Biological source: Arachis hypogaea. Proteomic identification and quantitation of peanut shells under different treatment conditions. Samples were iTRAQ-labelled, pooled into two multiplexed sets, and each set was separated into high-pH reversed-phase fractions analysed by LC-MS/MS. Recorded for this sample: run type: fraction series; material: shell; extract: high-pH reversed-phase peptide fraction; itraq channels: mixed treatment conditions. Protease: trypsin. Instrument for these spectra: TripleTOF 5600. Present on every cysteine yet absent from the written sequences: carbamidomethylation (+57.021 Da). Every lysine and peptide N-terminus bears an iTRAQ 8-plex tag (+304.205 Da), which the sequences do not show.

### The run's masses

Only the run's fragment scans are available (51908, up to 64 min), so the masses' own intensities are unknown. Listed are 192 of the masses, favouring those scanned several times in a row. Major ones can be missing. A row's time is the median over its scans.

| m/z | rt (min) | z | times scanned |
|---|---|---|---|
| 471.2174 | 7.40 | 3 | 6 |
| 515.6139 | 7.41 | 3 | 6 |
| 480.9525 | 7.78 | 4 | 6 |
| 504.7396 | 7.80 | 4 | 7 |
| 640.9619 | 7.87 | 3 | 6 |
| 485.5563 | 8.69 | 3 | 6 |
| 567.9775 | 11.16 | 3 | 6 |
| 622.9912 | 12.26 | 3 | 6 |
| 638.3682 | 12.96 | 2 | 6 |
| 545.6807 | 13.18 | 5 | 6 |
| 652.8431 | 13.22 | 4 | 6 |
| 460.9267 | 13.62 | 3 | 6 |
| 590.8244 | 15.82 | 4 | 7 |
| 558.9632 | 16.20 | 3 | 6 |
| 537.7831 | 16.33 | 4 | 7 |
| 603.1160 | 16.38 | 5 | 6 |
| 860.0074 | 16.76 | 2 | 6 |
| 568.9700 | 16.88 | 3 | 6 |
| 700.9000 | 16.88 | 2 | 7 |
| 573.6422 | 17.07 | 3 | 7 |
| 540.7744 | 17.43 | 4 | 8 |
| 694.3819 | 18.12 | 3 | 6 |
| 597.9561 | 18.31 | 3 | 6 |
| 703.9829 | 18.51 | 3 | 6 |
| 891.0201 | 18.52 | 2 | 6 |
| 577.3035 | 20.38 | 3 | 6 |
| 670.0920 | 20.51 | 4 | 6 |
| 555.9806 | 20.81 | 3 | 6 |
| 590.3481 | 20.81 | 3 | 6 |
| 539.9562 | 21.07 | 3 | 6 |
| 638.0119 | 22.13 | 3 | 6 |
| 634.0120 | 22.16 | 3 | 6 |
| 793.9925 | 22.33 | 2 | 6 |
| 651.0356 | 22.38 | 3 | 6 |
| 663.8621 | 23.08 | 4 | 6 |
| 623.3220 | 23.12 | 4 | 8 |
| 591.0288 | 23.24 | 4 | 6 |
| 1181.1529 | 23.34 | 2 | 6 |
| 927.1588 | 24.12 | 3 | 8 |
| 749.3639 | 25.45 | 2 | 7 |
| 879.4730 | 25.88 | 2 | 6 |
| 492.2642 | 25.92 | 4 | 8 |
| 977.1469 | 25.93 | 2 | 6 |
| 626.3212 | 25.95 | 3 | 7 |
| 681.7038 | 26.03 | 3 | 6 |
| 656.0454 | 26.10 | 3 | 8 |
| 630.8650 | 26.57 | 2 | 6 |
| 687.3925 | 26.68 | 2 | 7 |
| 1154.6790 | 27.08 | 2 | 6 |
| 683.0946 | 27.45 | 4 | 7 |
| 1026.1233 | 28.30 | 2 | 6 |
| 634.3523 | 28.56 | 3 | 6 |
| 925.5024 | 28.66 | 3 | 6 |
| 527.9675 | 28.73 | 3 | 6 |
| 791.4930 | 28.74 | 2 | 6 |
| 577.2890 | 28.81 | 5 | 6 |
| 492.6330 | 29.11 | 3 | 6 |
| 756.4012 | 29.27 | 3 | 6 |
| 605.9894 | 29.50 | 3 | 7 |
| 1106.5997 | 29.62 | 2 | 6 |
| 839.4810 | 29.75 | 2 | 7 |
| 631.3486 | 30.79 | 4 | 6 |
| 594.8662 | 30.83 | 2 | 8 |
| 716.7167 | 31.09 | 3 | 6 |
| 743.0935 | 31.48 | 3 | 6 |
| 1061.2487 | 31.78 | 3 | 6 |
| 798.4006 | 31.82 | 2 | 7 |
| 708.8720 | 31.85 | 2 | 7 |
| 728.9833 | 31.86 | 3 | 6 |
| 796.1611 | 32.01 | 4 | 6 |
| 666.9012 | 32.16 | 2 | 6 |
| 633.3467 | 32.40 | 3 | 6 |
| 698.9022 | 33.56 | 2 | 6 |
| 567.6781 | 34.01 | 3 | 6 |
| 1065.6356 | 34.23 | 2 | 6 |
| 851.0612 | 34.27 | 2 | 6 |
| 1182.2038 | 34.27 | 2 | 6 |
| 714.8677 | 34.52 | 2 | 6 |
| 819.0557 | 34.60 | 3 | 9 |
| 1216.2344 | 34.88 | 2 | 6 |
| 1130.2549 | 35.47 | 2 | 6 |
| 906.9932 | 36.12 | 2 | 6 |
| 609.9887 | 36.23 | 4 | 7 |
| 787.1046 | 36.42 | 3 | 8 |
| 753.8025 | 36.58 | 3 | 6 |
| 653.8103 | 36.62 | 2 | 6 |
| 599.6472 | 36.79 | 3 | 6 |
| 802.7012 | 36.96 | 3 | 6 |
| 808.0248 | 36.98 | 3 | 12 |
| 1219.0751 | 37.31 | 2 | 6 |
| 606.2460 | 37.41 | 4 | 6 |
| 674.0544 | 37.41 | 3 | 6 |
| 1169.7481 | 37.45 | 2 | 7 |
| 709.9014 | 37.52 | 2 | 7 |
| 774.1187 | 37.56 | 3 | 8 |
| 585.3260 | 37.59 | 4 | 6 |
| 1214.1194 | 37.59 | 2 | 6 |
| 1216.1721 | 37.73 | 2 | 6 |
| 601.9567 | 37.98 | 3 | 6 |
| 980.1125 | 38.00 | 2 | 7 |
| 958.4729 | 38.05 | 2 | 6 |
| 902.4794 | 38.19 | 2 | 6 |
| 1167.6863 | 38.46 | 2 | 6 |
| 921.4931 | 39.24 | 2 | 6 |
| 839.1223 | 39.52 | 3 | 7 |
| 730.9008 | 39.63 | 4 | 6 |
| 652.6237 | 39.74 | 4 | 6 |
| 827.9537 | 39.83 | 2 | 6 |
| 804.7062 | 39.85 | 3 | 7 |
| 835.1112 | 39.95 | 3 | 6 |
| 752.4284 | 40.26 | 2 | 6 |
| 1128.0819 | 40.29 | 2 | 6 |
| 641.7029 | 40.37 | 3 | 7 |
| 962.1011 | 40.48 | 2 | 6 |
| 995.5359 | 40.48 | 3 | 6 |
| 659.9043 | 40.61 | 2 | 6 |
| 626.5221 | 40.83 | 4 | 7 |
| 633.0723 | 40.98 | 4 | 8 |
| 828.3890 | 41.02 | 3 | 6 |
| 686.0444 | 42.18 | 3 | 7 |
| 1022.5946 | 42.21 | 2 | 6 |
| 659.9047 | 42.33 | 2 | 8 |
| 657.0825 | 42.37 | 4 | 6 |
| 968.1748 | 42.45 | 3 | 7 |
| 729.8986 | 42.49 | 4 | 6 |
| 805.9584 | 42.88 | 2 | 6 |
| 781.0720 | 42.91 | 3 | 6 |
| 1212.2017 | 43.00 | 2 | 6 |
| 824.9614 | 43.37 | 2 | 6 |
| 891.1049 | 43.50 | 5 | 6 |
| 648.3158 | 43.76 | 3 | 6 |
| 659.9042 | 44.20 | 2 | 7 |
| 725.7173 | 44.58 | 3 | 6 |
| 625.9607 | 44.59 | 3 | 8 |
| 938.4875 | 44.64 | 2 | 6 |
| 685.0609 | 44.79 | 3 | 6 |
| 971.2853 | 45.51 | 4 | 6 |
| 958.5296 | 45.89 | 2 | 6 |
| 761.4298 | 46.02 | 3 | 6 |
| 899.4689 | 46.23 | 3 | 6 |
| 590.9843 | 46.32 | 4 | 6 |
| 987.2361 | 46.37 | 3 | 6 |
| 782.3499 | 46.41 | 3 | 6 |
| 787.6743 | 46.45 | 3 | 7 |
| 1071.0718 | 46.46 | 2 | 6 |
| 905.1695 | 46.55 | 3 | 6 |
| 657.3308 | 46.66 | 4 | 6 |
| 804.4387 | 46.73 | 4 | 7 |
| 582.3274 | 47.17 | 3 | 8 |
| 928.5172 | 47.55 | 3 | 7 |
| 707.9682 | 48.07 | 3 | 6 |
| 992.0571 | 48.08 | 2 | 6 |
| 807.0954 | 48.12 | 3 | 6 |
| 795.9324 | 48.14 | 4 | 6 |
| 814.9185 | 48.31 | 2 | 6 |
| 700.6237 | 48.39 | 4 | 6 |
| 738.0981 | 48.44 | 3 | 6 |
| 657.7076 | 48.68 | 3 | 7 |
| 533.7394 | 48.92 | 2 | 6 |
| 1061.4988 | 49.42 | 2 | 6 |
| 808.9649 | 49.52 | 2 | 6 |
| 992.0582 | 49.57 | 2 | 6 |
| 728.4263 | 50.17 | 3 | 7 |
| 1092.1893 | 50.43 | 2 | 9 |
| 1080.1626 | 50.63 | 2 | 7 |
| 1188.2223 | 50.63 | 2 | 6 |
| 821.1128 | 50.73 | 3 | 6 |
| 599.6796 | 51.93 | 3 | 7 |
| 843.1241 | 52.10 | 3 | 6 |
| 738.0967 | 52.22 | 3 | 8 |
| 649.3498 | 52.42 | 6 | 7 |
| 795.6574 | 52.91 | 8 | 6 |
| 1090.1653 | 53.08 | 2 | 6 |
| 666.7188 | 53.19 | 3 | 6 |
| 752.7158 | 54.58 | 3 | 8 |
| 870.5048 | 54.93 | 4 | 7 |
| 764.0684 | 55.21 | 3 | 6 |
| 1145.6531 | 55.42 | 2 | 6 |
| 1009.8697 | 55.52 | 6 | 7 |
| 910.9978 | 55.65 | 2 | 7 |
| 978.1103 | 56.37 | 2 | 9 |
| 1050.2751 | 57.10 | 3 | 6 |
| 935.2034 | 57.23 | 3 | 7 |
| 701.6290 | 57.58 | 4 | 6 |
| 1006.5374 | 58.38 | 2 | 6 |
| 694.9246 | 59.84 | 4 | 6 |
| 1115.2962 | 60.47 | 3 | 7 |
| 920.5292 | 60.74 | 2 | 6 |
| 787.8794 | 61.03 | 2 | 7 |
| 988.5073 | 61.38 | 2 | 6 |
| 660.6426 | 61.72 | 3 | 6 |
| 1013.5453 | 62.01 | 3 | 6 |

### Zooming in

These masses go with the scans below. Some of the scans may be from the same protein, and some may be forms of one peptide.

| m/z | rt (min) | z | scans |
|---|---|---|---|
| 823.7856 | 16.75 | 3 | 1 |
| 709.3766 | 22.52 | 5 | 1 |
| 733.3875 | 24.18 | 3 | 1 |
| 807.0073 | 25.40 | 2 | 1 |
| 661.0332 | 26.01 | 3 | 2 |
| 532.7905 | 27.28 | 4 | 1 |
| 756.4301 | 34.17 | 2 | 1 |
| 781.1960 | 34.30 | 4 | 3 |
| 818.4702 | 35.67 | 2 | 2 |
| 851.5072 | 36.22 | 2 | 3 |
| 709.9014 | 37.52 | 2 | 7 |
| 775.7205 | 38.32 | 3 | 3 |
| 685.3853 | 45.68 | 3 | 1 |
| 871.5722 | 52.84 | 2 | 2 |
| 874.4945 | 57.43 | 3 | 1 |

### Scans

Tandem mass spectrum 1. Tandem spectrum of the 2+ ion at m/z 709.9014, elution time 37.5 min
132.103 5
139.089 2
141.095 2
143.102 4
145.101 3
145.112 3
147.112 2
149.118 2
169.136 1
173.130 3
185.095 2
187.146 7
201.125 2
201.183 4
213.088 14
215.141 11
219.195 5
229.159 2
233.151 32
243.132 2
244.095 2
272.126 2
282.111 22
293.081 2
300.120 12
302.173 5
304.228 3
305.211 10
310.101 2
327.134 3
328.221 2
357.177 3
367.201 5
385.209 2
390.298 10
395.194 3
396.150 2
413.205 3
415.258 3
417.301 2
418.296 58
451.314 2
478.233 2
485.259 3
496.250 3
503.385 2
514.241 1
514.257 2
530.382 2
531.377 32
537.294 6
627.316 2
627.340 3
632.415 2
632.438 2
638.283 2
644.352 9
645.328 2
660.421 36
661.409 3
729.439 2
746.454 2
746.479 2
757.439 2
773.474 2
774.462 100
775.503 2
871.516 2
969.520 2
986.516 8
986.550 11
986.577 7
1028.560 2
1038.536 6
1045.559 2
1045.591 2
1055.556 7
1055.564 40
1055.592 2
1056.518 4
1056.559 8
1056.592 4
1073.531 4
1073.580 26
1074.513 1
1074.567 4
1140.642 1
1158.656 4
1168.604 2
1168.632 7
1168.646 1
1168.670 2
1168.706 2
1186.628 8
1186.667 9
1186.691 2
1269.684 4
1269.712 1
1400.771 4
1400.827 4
Identified fragments: 132.103 = y1 | 233.151 = y2 | 418.296 = b1 | 531.377 = b2 | 660.421 = b3 | 774.462 = b4 | 871.516 = b5 | 986.550 = b6 | 1073.580 = b7 | 1186.667 = b8 | 215.141 = y2-H2O | 328.221 = y3-H2O | 415.258 = y4-H2O | 627.340 = y6-H2O | 757.439 = b4-NH3 | 969.520 = b6-NH3 | 1055.564 = b7-H2O | 1056.559 = b7-NH3 | 1168.646 = b8-H2O | 1269.712 = b9-H2O | 390.298 = a1 | 503.385 = a2 | 632.438 = a3 | 173.130 = internal SL-CO | 201.125 = internal SL | 213.088 = internal PD | 243.132 = internal IE | 244.095 = internal EN | 282.111 = internal PDS-H2O | 300.120 = internal PDS | 302.173 = internal SLT | 357.177 = internal IEN | 413.205 = internal PDSL | 305.211 = whole tag
Peptide: IIENPDSLTL [99%]

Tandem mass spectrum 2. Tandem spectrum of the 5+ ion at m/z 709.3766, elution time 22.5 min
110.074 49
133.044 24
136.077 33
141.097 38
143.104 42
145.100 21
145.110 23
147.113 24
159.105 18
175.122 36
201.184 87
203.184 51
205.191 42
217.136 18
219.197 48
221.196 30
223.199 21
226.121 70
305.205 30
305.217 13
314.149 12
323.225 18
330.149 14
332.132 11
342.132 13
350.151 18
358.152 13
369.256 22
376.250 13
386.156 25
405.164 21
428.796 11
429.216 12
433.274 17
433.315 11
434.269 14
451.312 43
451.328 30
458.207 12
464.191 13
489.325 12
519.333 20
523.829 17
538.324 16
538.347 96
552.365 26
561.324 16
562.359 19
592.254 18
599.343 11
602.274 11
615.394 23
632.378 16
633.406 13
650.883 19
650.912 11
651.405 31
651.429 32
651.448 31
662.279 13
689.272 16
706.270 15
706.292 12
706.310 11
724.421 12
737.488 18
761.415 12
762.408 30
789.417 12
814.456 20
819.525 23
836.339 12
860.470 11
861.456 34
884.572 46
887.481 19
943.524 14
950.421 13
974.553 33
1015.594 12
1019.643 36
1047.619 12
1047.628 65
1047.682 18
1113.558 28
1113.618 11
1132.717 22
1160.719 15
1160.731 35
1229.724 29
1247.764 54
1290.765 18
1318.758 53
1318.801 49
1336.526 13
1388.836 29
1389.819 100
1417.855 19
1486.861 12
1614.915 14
Identified fragments: 451.312 = y1 | 538.347 = y2 | 651.429 = y3 | 819.525 = y5 | 369.256 = b1(2+) | 884.572 = b2 | 1047.628 = b3 | 1160.731 = b4 | 1247.764 = b5 | 1318.801 = b6 | 1389.819 = b7 | 1486.861 = b8 | 1614.915 = b9 | 633.406 = y3-H2O | 434.269 = b2-NH3(2+) | 1229.724 = b5-H2O | 650.883 = b6-H2O(2+) | 1019.643 = a3 | 1132.717 = a4 | 110.074 = H immonium | 136.077 = Y immonium
Peptide: KFYLSAAPQCPFPDHNQNPALSK [99%]

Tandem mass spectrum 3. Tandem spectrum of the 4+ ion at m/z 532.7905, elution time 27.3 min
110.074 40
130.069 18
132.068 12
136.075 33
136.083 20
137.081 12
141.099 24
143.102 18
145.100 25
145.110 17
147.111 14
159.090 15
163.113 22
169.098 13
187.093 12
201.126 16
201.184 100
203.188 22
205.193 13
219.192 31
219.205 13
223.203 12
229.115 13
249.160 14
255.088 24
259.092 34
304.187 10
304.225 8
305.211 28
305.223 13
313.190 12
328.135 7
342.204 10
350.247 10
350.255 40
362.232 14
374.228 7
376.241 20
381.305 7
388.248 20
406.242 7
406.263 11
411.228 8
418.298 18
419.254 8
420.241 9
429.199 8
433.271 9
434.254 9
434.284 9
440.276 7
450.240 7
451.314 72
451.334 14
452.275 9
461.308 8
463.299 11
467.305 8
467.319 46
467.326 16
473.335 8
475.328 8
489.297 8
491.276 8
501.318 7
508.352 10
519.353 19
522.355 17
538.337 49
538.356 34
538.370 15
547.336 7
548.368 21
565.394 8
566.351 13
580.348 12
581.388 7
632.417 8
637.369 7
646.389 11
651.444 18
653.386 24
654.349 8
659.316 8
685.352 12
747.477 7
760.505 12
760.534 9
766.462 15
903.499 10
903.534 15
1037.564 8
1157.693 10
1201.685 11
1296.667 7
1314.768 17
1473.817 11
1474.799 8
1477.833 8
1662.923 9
Identified fragments: no ion series assigned
Peptide: unassigned

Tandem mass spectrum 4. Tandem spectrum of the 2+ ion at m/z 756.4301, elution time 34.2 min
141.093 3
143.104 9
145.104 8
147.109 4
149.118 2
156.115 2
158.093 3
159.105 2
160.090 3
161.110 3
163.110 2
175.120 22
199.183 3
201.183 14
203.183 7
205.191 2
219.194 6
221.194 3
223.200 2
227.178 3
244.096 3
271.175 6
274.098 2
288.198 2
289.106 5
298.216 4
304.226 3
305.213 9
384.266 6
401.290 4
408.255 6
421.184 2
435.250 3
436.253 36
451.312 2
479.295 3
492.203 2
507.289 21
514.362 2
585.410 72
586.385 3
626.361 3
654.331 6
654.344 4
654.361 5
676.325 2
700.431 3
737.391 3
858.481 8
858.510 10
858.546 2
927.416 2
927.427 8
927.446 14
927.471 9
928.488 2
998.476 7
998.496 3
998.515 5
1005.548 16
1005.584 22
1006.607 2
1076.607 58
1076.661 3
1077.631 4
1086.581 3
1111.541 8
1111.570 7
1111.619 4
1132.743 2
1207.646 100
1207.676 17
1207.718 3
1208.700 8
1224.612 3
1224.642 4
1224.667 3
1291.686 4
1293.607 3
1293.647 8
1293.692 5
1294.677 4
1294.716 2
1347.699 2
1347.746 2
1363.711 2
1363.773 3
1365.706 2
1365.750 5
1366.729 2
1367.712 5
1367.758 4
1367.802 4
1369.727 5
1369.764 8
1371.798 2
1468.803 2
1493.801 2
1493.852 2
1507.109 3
Identified fragments: 175.120 = y1 | 288.198 = y2 | 401.290 = y3 | 514.362 = y4 | 585.410 = y5 | 700.431 = y6 | 858.510 = y8 | 1005.584 = y9 | 1076.607 = y10 | 436.253 = b1 | 507.289 = b2 | 654.361 = b3 | 927.446 = b6 | 998.496 = b7 | 1111.570 = b8 | 1224.667 = b9 | 158.093 = y1-NH3 | 271.175 = y2-NH3 | 384.266 = y3-NH3 | 737.391 = b4-H2O | 408.255 = a1 | 479.295 = a2 | 626.361 = a3 | 305.213 = whole tag
Peptide: MAFTGDALLIR [99%]

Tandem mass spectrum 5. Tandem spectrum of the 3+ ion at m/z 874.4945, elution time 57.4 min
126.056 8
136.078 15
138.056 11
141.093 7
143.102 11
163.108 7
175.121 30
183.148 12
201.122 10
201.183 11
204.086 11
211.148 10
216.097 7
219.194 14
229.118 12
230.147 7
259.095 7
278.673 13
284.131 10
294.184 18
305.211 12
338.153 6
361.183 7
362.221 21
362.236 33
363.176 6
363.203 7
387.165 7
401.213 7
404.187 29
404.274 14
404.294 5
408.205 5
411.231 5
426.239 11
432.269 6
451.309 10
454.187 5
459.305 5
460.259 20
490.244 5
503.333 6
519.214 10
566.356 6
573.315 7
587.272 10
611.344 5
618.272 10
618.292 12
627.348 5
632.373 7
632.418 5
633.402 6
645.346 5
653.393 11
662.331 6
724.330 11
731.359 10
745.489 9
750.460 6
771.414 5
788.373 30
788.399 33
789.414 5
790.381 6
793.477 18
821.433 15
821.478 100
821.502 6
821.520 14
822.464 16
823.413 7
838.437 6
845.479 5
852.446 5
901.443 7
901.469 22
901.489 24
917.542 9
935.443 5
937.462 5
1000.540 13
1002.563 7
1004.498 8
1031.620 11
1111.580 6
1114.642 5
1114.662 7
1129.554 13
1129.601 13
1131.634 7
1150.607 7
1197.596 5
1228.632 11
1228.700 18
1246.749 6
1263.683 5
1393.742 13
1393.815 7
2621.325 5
Identified fragments: 175.121 = y1 | 404.187 = y3 | 519.214 = y4 | 618.292 = y5 | 731.359 = y6 | 788.399 = y7 | 901.469 = y8 | 1000.540 = y9 | 1129.601 = y10 | 1228.632 = y11 | 852.446 = y15(2+) | 362.236 = b1 | 653.393 = b4 | 750.460 = b5 | 821.478 = b6 | 1031.620 = b8 | 387.165 = y3-NH3 | 1111.580 = y10-H2O | 1114.662 = b9-H2O | 1228.700 = b10-H2O | 363.203 = internal PPPA | 305.211 = whole tag
Peptide: GPPPPAPLTNFVEVIGIVDNDR [99%]

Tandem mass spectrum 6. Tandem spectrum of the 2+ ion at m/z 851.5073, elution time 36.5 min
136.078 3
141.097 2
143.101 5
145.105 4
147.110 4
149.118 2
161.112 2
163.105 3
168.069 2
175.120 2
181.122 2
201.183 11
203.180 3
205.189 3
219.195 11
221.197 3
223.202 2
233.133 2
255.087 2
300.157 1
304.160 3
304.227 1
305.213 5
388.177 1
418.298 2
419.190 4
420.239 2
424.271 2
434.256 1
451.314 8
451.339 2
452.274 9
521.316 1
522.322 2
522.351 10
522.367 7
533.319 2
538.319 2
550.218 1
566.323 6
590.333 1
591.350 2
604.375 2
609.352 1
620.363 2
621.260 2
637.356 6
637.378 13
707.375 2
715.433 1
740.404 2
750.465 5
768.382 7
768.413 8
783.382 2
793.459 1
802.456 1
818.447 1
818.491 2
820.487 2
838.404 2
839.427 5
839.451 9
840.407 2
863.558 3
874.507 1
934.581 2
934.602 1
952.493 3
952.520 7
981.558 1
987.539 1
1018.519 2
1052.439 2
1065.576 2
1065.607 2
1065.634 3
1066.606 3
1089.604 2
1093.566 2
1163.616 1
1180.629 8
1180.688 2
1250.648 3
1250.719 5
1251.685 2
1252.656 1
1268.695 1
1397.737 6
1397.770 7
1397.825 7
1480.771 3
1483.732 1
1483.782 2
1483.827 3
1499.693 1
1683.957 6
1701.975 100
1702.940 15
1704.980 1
Identified fragments: 451.314 = y1 | 522.351 = y2 | 637.378 = y3 | 750.465 = y4 | 863.558 = y5 | 934.581 = y6 | 1065.634 = y7 | 533.319 = y7(2+) | 1250.719 = y9 | 452.274 = b1 | 566.323 = b2 | 637.356 = b3 | 768.413 = b4 | 839.427 = b5 | 952.520 = b6 | 1065.607 = b7 | 1180.629 = b8 | 1251.685 = b9 | 620.363 = y3-NH3 | 1163.616 = b8-NH3 | 538.319 = a2 | 740.404 = a4 | 1701.975 = precursor | 300.157 = internal LDA | 305.213 = whole tag
Peptide: FNAMALLDAK [99%]

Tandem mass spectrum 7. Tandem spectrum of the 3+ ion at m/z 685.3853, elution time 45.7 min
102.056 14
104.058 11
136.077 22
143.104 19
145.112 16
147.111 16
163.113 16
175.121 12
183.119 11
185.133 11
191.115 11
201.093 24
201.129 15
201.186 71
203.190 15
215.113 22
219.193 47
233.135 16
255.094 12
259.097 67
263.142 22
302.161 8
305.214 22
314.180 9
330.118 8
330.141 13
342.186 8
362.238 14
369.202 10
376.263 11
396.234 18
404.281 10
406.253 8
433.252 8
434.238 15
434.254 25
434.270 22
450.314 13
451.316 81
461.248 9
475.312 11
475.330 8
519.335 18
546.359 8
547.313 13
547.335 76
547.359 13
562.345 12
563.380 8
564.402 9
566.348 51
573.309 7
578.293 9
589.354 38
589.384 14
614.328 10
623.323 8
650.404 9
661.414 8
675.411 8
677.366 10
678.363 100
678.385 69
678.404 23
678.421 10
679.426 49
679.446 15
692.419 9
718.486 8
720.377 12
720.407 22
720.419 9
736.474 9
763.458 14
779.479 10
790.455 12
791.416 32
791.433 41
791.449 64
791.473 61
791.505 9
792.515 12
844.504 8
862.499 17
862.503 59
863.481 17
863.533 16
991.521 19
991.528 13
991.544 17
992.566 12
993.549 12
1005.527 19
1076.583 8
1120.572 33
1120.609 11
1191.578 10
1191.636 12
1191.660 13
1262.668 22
Identified fragments: 451.316 = y1 | 566.348 = y2 | 679.426 = y3 | 792.515 = y4 | 863.533 = y5 | 434.254 = b1 | 547.335 = b2 | 678.385 = b3 | 791.473 = b4 | 862.503 = b5 | 991.544 = b6 | 1120.572 = b7 | 1191.636 = b8 | 1262.668 = b9 | 661.414 = y3-H2O | 844.504 = b5-H2O | 406.253 = a1 | 519.335 = a2 | 102.056 = E immonium | 305.214 = whole tag
Peptide: ELMLAEEAALLDK [99%]

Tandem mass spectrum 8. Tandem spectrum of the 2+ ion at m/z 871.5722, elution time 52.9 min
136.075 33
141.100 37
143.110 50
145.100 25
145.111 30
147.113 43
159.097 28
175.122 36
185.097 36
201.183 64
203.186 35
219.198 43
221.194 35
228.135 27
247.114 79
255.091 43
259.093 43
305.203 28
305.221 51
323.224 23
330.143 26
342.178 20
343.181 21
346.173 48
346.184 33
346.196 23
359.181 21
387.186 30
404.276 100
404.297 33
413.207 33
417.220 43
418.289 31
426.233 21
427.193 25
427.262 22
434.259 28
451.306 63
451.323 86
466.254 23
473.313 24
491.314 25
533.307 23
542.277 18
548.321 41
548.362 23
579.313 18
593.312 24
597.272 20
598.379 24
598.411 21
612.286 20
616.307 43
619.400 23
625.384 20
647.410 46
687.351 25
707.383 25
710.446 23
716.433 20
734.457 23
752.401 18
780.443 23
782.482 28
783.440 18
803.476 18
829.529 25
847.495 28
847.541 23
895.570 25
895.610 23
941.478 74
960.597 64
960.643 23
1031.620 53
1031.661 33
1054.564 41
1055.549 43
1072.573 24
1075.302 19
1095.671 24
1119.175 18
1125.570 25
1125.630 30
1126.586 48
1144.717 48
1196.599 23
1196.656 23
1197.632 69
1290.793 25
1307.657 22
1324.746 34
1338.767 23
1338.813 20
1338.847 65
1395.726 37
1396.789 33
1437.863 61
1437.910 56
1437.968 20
Identified fragments: 451.323 = y1 | 598.379 = y2 | 895.610 = y5 | 548.362 = y7(2+) | 1338.813 = y10 | 404.276 = b1 | 491.314 = b2 | 647.410 = b4 | 960.597 = b7 | 1144.717 = b9 | 716.433 = b5-H2O
Peptide: VSGVSLLALFK [90%]

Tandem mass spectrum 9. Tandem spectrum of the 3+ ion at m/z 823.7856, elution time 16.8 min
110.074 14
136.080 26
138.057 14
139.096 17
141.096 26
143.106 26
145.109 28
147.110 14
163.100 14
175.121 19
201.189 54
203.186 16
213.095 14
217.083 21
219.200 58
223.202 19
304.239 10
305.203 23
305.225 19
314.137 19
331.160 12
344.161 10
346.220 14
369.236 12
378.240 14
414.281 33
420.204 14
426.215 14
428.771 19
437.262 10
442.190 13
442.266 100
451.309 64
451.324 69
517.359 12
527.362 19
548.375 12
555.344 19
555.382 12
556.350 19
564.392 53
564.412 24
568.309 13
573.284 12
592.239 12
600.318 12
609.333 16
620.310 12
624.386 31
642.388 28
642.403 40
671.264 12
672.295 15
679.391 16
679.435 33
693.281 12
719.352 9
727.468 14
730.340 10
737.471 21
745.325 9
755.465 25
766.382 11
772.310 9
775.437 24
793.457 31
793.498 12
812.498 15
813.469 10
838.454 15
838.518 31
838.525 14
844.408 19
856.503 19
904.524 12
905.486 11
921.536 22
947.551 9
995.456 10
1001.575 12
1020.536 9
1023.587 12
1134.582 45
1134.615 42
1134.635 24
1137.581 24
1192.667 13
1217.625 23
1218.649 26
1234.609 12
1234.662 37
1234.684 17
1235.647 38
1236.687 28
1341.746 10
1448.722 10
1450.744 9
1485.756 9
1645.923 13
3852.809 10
Identified fragments: 451.324 = y1 | 564.392 = y2 | 679.435 = y3 | 793.457 = y4 | 921.536 = y5 | 1234.662 = y8 | 1450.744 = y10 | 442.266 = b1 | 642.388 = b3 | 755.465 = b4 | 378.240 = b4(2+) | 856.503 = b5 | 428.771 = b5(2+) | 1134.615 = b7 | 1235.647 = b8 | 624.386 = b3-H2O | 737.471 = b4-H2O | 369.236 = b4-H2O(2+) | 838.518 = b5-H2O | 1001.575 = b6-H2O | 1217.625 = b8-H2O | 609.333 = b8-H2O(2+) | 414.281 = a1 | 527.362 = a2 | 314.137 = internal DTP | 671.264 = internal PDTQND | 110.074 = H immonium
Peptide: HLSLTYDTPDTQNDIK [99%]

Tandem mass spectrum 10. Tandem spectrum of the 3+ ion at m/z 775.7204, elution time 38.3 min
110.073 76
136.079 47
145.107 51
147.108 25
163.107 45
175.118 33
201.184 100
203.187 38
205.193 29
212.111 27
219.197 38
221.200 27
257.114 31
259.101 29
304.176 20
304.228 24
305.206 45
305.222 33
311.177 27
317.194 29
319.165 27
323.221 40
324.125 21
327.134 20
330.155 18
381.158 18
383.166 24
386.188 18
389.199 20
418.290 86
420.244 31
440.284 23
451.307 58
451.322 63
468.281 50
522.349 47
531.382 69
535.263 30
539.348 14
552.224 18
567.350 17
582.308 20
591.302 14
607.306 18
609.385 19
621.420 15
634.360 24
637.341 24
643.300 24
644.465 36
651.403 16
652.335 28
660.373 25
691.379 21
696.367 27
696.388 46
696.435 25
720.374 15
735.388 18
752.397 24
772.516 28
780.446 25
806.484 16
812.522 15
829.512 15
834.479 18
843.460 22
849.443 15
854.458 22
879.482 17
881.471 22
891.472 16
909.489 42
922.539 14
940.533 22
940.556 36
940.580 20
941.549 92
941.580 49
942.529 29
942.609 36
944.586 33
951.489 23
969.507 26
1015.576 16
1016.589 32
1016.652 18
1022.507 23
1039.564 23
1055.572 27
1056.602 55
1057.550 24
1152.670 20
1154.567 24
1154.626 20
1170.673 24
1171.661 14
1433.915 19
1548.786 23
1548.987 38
Identified fragments: 451.322 = y1 | 651.403 = y3 | 780.446 = y4 | 909.489 = y5 | 468.281 = b1 | 567.350 = b2 | 696.388 = b3 | 969.507 = b5 | 891.472 = y5-H2O | 1022.507 = y6-H2O | 951.489 = b5-H2O | 440.284 = a1 | 539.348 = a2 | 136.079 = Y immonium
Peptide: YVEWSANMMEEEAK [99%]

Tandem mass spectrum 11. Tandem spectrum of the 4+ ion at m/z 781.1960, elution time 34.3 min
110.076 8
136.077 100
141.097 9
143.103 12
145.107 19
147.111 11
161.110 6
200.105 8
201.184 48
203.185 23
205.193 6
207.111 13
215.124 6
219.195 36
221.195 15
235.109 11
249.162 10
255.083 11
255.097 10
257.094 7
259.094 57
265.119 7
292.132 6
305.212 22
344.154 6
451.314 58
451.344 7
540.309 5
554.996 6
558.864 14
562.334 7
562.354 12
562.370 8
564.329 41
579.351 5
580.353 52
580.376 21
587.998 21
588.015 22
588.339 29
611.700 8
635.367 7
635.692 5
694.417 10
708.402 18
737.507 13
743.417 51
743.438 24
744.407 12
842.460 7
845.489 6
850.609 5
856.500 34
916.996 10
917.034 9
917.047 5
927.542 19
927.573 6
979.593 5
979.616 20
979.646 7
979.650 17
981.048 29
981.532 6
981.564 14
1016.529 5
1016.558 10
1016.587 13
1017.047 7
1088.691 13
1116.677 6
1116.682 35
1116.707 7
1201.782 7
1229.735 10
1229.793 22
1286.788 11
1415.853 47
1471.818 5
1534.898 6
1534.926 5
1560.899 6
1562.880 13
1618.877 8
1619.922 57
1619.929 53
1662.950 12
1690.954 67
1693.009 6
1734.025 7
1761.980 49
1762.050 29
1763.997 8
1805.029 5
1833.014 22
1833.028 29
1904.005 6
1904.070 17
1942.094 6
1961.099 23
Identified fragments: 451.314 = y1 | 580.353 = y2 | 743.417 = y3 | 856.500 = y4 | 927.542 = y5 | 737.507 = b1 | 850.609 = b2 | 979.646 = b3 | 1116.707 = b4 | 558.864 = b4(2+) | 1229.793 = b5 | 1286.788 = b6 | 1415.853 = b7 | 1619.929 = b9 | 1690.954 = b10 | 564.329 = b10(3+) | 1761.980 = b11 | 588.015 = b11(3+) | 1833.028 = b12 | 917.034 = b12(2+) | 1904.070 = b13 | 635.367 = b13(3+) | 1961.099 = b14 | 981.048 = b14(2+) | 1016.587 = b15(2+) | 562.354 = y2-H2O | 1201.782 = a5 | 136.077 = Y immonium | 305.212 = whole tag
Peptide: KLEHLGEFGAAAAGAYALYEK [99%]

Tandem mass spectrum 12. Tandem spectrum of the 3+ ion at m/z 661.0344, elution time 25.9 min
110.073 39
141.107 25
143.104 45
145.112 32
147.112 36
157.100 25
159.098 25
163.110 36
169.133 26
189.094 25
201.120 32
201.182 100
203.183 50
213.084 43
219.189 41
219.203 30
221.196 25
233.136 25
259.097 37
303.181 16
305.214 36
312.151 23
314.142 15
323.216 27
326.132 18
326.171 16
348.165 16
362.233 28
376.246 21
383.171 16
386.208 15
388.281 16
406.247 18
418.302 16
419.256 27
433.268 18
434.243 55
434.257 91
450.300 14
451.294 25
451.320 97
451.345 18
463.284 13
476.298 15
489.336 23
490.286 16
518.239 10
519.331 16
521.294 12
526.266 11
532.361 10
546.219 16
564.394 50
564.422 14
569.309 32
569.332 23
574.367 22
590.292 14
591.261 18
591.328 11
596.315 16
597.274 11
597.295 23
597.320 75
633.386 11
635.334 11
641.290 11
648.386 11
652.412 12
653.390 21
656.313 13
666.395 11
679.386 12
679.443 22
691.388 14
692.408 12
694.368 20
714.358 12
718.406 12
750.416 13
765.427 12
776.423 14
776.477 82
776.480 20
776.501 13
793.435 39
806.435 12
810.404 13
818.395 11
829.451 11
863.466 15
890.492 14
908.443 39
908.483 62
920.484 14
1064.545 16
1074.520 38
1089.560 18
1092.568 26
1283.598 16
Identified fragments: 451.320 = y1 | 564.394 = y2 | 776.480 = y4 | 434.257 = b1 | 597.320 = b2 | 694.368 = b3 | 793.435 = b4 | 908.483 = b5 | 1092.568 = b7 | 765.427 = y11-H2O(2+) | 1074.520 = b7-H2O | 569.332 = a2 | 326.171 = internal LPD | 305.214 = whole tag
Peptide: EYPVDPSLPDIK [99%]

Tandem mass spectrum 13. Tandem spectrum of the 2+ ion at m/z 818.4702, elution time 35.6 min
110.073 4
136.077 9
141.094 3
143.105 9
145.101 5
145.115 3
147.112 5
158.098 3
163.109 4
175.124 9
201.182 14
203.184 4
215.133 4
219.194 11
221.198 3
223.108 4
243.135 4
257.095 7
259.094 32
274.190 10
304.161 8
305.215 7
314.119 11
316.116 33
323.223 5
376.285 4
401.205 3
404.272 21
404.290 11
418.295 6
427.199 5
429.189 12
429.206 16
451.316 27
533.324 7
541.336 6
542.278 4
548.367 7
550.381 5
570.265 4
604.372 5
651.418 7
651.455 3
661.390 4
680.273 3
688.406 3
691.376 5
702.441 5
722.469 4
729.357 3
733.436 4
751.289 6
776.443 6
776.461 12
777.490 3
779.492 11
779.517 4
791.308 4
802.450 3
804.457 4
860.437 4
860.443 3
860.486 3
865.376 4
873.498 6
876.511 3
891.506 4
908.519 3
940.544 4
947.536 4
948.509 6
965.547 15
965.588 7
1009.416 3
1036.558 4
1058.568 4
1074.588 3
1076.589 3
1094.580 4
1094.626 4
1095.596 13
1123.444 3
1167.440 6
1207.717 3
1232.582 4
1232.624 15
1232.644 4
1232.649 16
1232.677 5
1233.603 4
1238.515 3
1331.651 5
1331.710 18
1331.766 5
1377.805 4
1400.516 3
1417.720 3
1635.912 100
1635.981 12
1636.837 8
Identified fragments: 274.190 = y2 | 776.461 = y6 | 891.506 = y7 | 948.509 = y8 | 1095.596 = y9 | 1232.644 = y10 | 541.336 = b2 | 688.406 = b3 | 860.443 = b5 | 873.498 = y7-H2O | 376.285 = a1 | 1635.912 = precursor | 110.073 = H immonium
Peptide: VHFGDLFLEVR [90%]

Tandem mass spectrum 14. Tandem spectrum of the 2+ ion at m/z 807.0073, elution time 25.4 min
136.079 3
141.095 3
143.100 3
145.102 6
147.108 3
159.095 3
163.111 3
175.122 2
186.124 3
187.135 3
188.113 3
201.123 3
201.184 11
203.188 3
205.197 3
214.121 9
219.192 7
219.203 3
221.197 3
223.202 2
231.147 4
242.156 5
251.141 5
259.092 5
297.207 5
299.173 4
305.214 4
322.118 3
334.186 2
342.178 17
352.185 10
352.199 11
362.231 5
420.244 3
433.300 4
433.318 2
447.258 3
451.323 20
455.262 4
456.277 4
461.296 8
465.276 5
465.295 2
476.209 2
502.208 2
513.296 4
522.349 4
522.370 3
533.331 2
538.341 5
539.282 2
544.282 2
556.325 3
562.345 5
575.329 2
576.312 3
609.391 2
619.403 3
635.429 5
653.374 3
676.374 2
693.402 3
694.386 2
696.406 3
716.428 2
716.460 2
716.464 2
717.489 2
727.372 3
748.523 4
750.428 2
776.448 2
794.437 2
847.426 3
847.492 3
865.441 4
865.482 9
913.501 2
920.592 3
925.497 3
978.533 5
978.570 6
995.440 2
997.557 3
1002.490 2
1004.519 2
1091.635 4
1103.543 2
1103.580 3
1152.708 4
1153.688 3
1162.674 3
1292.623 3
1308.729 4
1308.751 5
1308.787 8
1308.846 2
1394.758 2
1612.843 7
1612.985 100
Identified fragments: 451.323 = y1 | 522.349 = y2 | 635.429 = y3 | 748.523 = y4 | 920.592 = y6 | 1152.708 = y8 | 362.231 = b1 | 461.296 = b2 | 562.345 = b3 | 693.402 = b4 | 794.437 = b5 | 865.482 = b6 | 978.570 = b7 | 1091.635 = b8 | 1162.674 = b9 | 433.300 = a2 | 1612.985 = precursor
Peptide: GVTMTAILAK [60%]; alternatively GVTMTALLAK [35%]
These differ only by I and L, which have the same mass.

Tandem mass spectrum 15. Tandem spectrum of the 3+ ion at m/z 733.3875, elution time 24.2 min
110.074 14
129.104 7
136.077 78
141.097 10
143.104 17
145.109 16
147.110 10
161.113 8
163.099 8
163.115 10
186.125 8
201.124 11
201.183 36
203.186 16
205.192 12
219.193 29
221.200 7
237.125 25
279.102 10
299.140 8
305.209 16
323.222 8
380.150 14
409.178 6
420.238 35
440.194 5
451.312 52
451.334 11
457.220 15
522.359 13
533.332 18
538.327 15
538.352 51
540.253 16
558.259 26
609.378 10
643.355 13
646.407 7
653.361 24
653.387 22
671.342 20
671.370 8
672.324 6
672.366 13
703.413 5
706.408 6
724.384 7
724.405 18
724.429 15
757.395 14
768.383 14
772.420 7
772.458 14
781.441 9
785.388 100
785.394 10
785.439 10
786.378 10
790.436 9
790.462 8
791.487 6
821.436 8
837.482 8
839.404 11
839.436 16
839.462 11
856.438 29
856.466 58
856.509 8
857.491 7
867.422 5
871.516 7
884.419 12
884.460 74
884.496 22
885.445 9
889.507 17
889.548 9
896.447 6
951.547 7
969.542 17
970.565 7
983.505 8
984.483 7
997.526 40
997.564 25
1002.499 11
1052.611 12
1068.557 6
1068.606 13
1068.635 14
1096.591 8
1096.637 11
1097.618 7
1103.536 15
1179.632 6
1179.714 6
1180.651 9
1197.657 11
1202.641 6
Identified fragments: 451.312 = y1 | 522.359 = y2 | 609.378 = y3 | 724.405 = y4 | 781.441 = y5 | 896.447 = y6 | 983.505 = y7 | 420.238 = b1 | 533.332 = b2 | 646.407 = b3 | 790.462 = b5 | 1052.611 = b7 | 706.408 = y4-H2O | 772.458 = b5-H2O | 871.516 = b6-H2O | 1197.657 = b8-H2O | 136.077 = Y immonium
Peptide: N[+0.9840]LIGSVYYSDGDSAK [99%]

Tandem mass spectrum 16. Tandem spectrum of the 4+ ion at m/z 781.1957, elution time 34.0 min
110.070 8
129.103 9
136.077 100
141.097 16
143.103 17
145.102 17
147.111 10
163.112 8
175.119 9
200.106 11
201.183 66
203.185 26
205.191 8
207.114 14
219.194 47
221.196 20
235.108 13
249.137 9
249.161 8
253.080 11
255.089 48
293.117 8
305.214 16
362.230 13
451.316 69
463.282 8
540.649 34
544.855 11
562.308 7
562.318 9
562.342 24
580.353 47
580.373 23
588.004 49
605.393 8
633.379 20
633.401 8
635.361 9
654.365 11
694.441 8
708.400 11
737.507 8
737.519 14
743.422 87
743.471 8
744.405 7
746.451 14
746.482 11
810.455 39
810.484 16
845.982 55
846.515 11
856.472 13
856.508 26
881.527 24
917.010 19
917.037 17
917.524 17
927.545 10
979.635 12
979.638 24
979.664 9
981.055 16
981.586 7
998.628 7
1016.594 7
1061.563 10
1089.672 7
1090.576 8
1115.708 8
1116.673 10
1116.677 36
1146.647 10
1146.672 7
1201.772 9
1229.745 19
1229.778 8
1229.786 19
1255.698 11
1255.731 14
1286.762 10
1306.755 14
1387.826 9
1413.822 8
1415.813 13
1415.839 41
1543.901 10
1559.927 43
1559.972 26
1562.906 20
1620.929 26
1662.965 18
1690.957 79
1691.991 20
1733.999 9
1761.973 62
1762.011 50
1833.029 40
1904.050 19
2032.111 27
The same precursor as scan 11 and at about the same time. The peaks in common include scan 11's b13(3+), b14(2+), b15(2+), y1, y2, y3, y4 and y5.
Identified fragments: 451.316 = y1 | 580.353 = y2 | 743.422 = y3 | 856.508 = y4 | 927.545 = y5 | 737.519 = b1 | 979.638 = b3 | 1116.677 = b4 | 1229.786 = b5 | 1415.839 = b7 | 1562.906 = b8 | 810.484 = b9(2+) | 540.649 = b9(3+) | 1690.957 = b10 | 845.982 = b10(2+) | 1762.011 = b11 | 588.004 = b11(3+) | 1833.029 = b12 | 917.037 = b12(2+) | 1904.050 = b13 | 635.361 = b13(3+) | 981.055 = b14(2+) | 654.365 = b14(3+) | 2032.111 = b15 | 1016.594 = b15(2+) | 562.342 = y2-H2O | 1662.965 = a10 | 1733.999 = a11 | 235.108 = internal AY | 110.070 = H immonium | 136.077 = Y immonium | 305.214 = whole tag
Peptide: KLEHLGEFGAAAAGAYALYEK [99%]

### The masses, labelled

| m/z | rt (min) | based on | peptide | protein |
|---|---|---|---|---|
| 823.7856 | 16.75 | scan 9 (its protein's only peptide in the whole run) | HLSLTYDTPDTQNDIK | Probable bifunctional methylthioribulose-1-phosphate dehydratase/enolase-phosphatase E1 (A0A444Y4A9) (rests on one peptide) |
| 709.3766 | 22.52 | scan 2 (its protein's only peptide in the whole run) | KFYLSAAPQCPFPDHNQNPALSK | Acidic endochitinase (A0A445EI68) (rests on one peptide) |
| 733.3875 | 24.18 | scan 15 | N[+0.9840]LIGSVYYSDGDSAK | Ribonuclease (A0A445C1J4) |
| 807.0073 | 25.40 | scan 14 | GVTMTAILAK (I or L uncertain) | Dihydrolipoamide acetyltransferase component of pyruvate dehydrogenase complex (A0A6B9VDK1) |
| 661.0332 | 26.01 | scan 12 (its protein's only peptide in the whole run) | EYPVDPSLPDIK | C3H1-type domain-containing protein (A0A444YHI7) (rests on one peptide) |
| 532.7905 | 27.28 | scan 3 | not assigned | - |
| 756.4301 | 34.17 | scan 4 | MAFTGDALLIR | persulfide dioxygenase (A0A445CHM7) |
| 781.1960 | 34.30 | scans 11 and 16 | KLEHLGEFGAAAAGAYALYEK | Abscisic stress-ripening protein (A0A444XUG3) |
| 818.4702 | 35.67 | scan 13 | VHFGDLFLEVR | persulfide dioxygenase (A0A445CHM7) |
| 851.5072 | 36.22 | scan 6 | FNAMALLDAK | Ribonuclease (A0A445C1J4) |
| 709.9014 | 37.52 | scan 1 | IIENPDSLTL | Dihydrolipoamide acetyltransferase component of pyruvate dehydrogenase complex (A0A6B9VDK1) |
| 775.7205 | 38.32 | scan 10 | YVEWSANMMEEEAK | Ribonuclease (A0A445C1J4) |
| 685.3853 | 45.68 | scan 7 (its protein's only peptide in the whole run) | ELMLAEEAALLDK | MICOS complex subunit MIC60 (A0A444ZX73) (rests on one peptide) |
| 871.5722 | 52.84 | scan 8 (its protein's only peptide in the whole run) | VSGVSLLALFK | 40S ribosomal protein S23 (A0A445E6U4) (rests on one peptide) |
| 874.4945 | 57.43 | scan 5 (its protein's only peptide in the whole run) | GPPPPAPLTNFVEVIGIVDNDR | Replication protein A 14 kDa subunit B (A0A444YPT4) (rests on one peptide) |

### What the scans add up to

- Scans 1 and 14: 2 peptides of Dihydrolipoamide acetyltransferase component of pyruvate dehydrogenase complex (DS421_19g671500, A0A6B9VDK1). These scans cover residues 301-310 and 466-475 of its 475 residues.
- Scans 4 and 13: 2 peptides of persulfide dioxygenase (Ahy_A07g037014, A0A445CHM7). These scans cover residues 156-166 and 191-201 of its 312 residues.
- Scans 6, 10 and 15: 3 peptides of Ribonuclease (Ahy_A08g041069, A0A445C1J4). These scans cover residues 174-183, 305-319 and 333-346 of its 992 residues.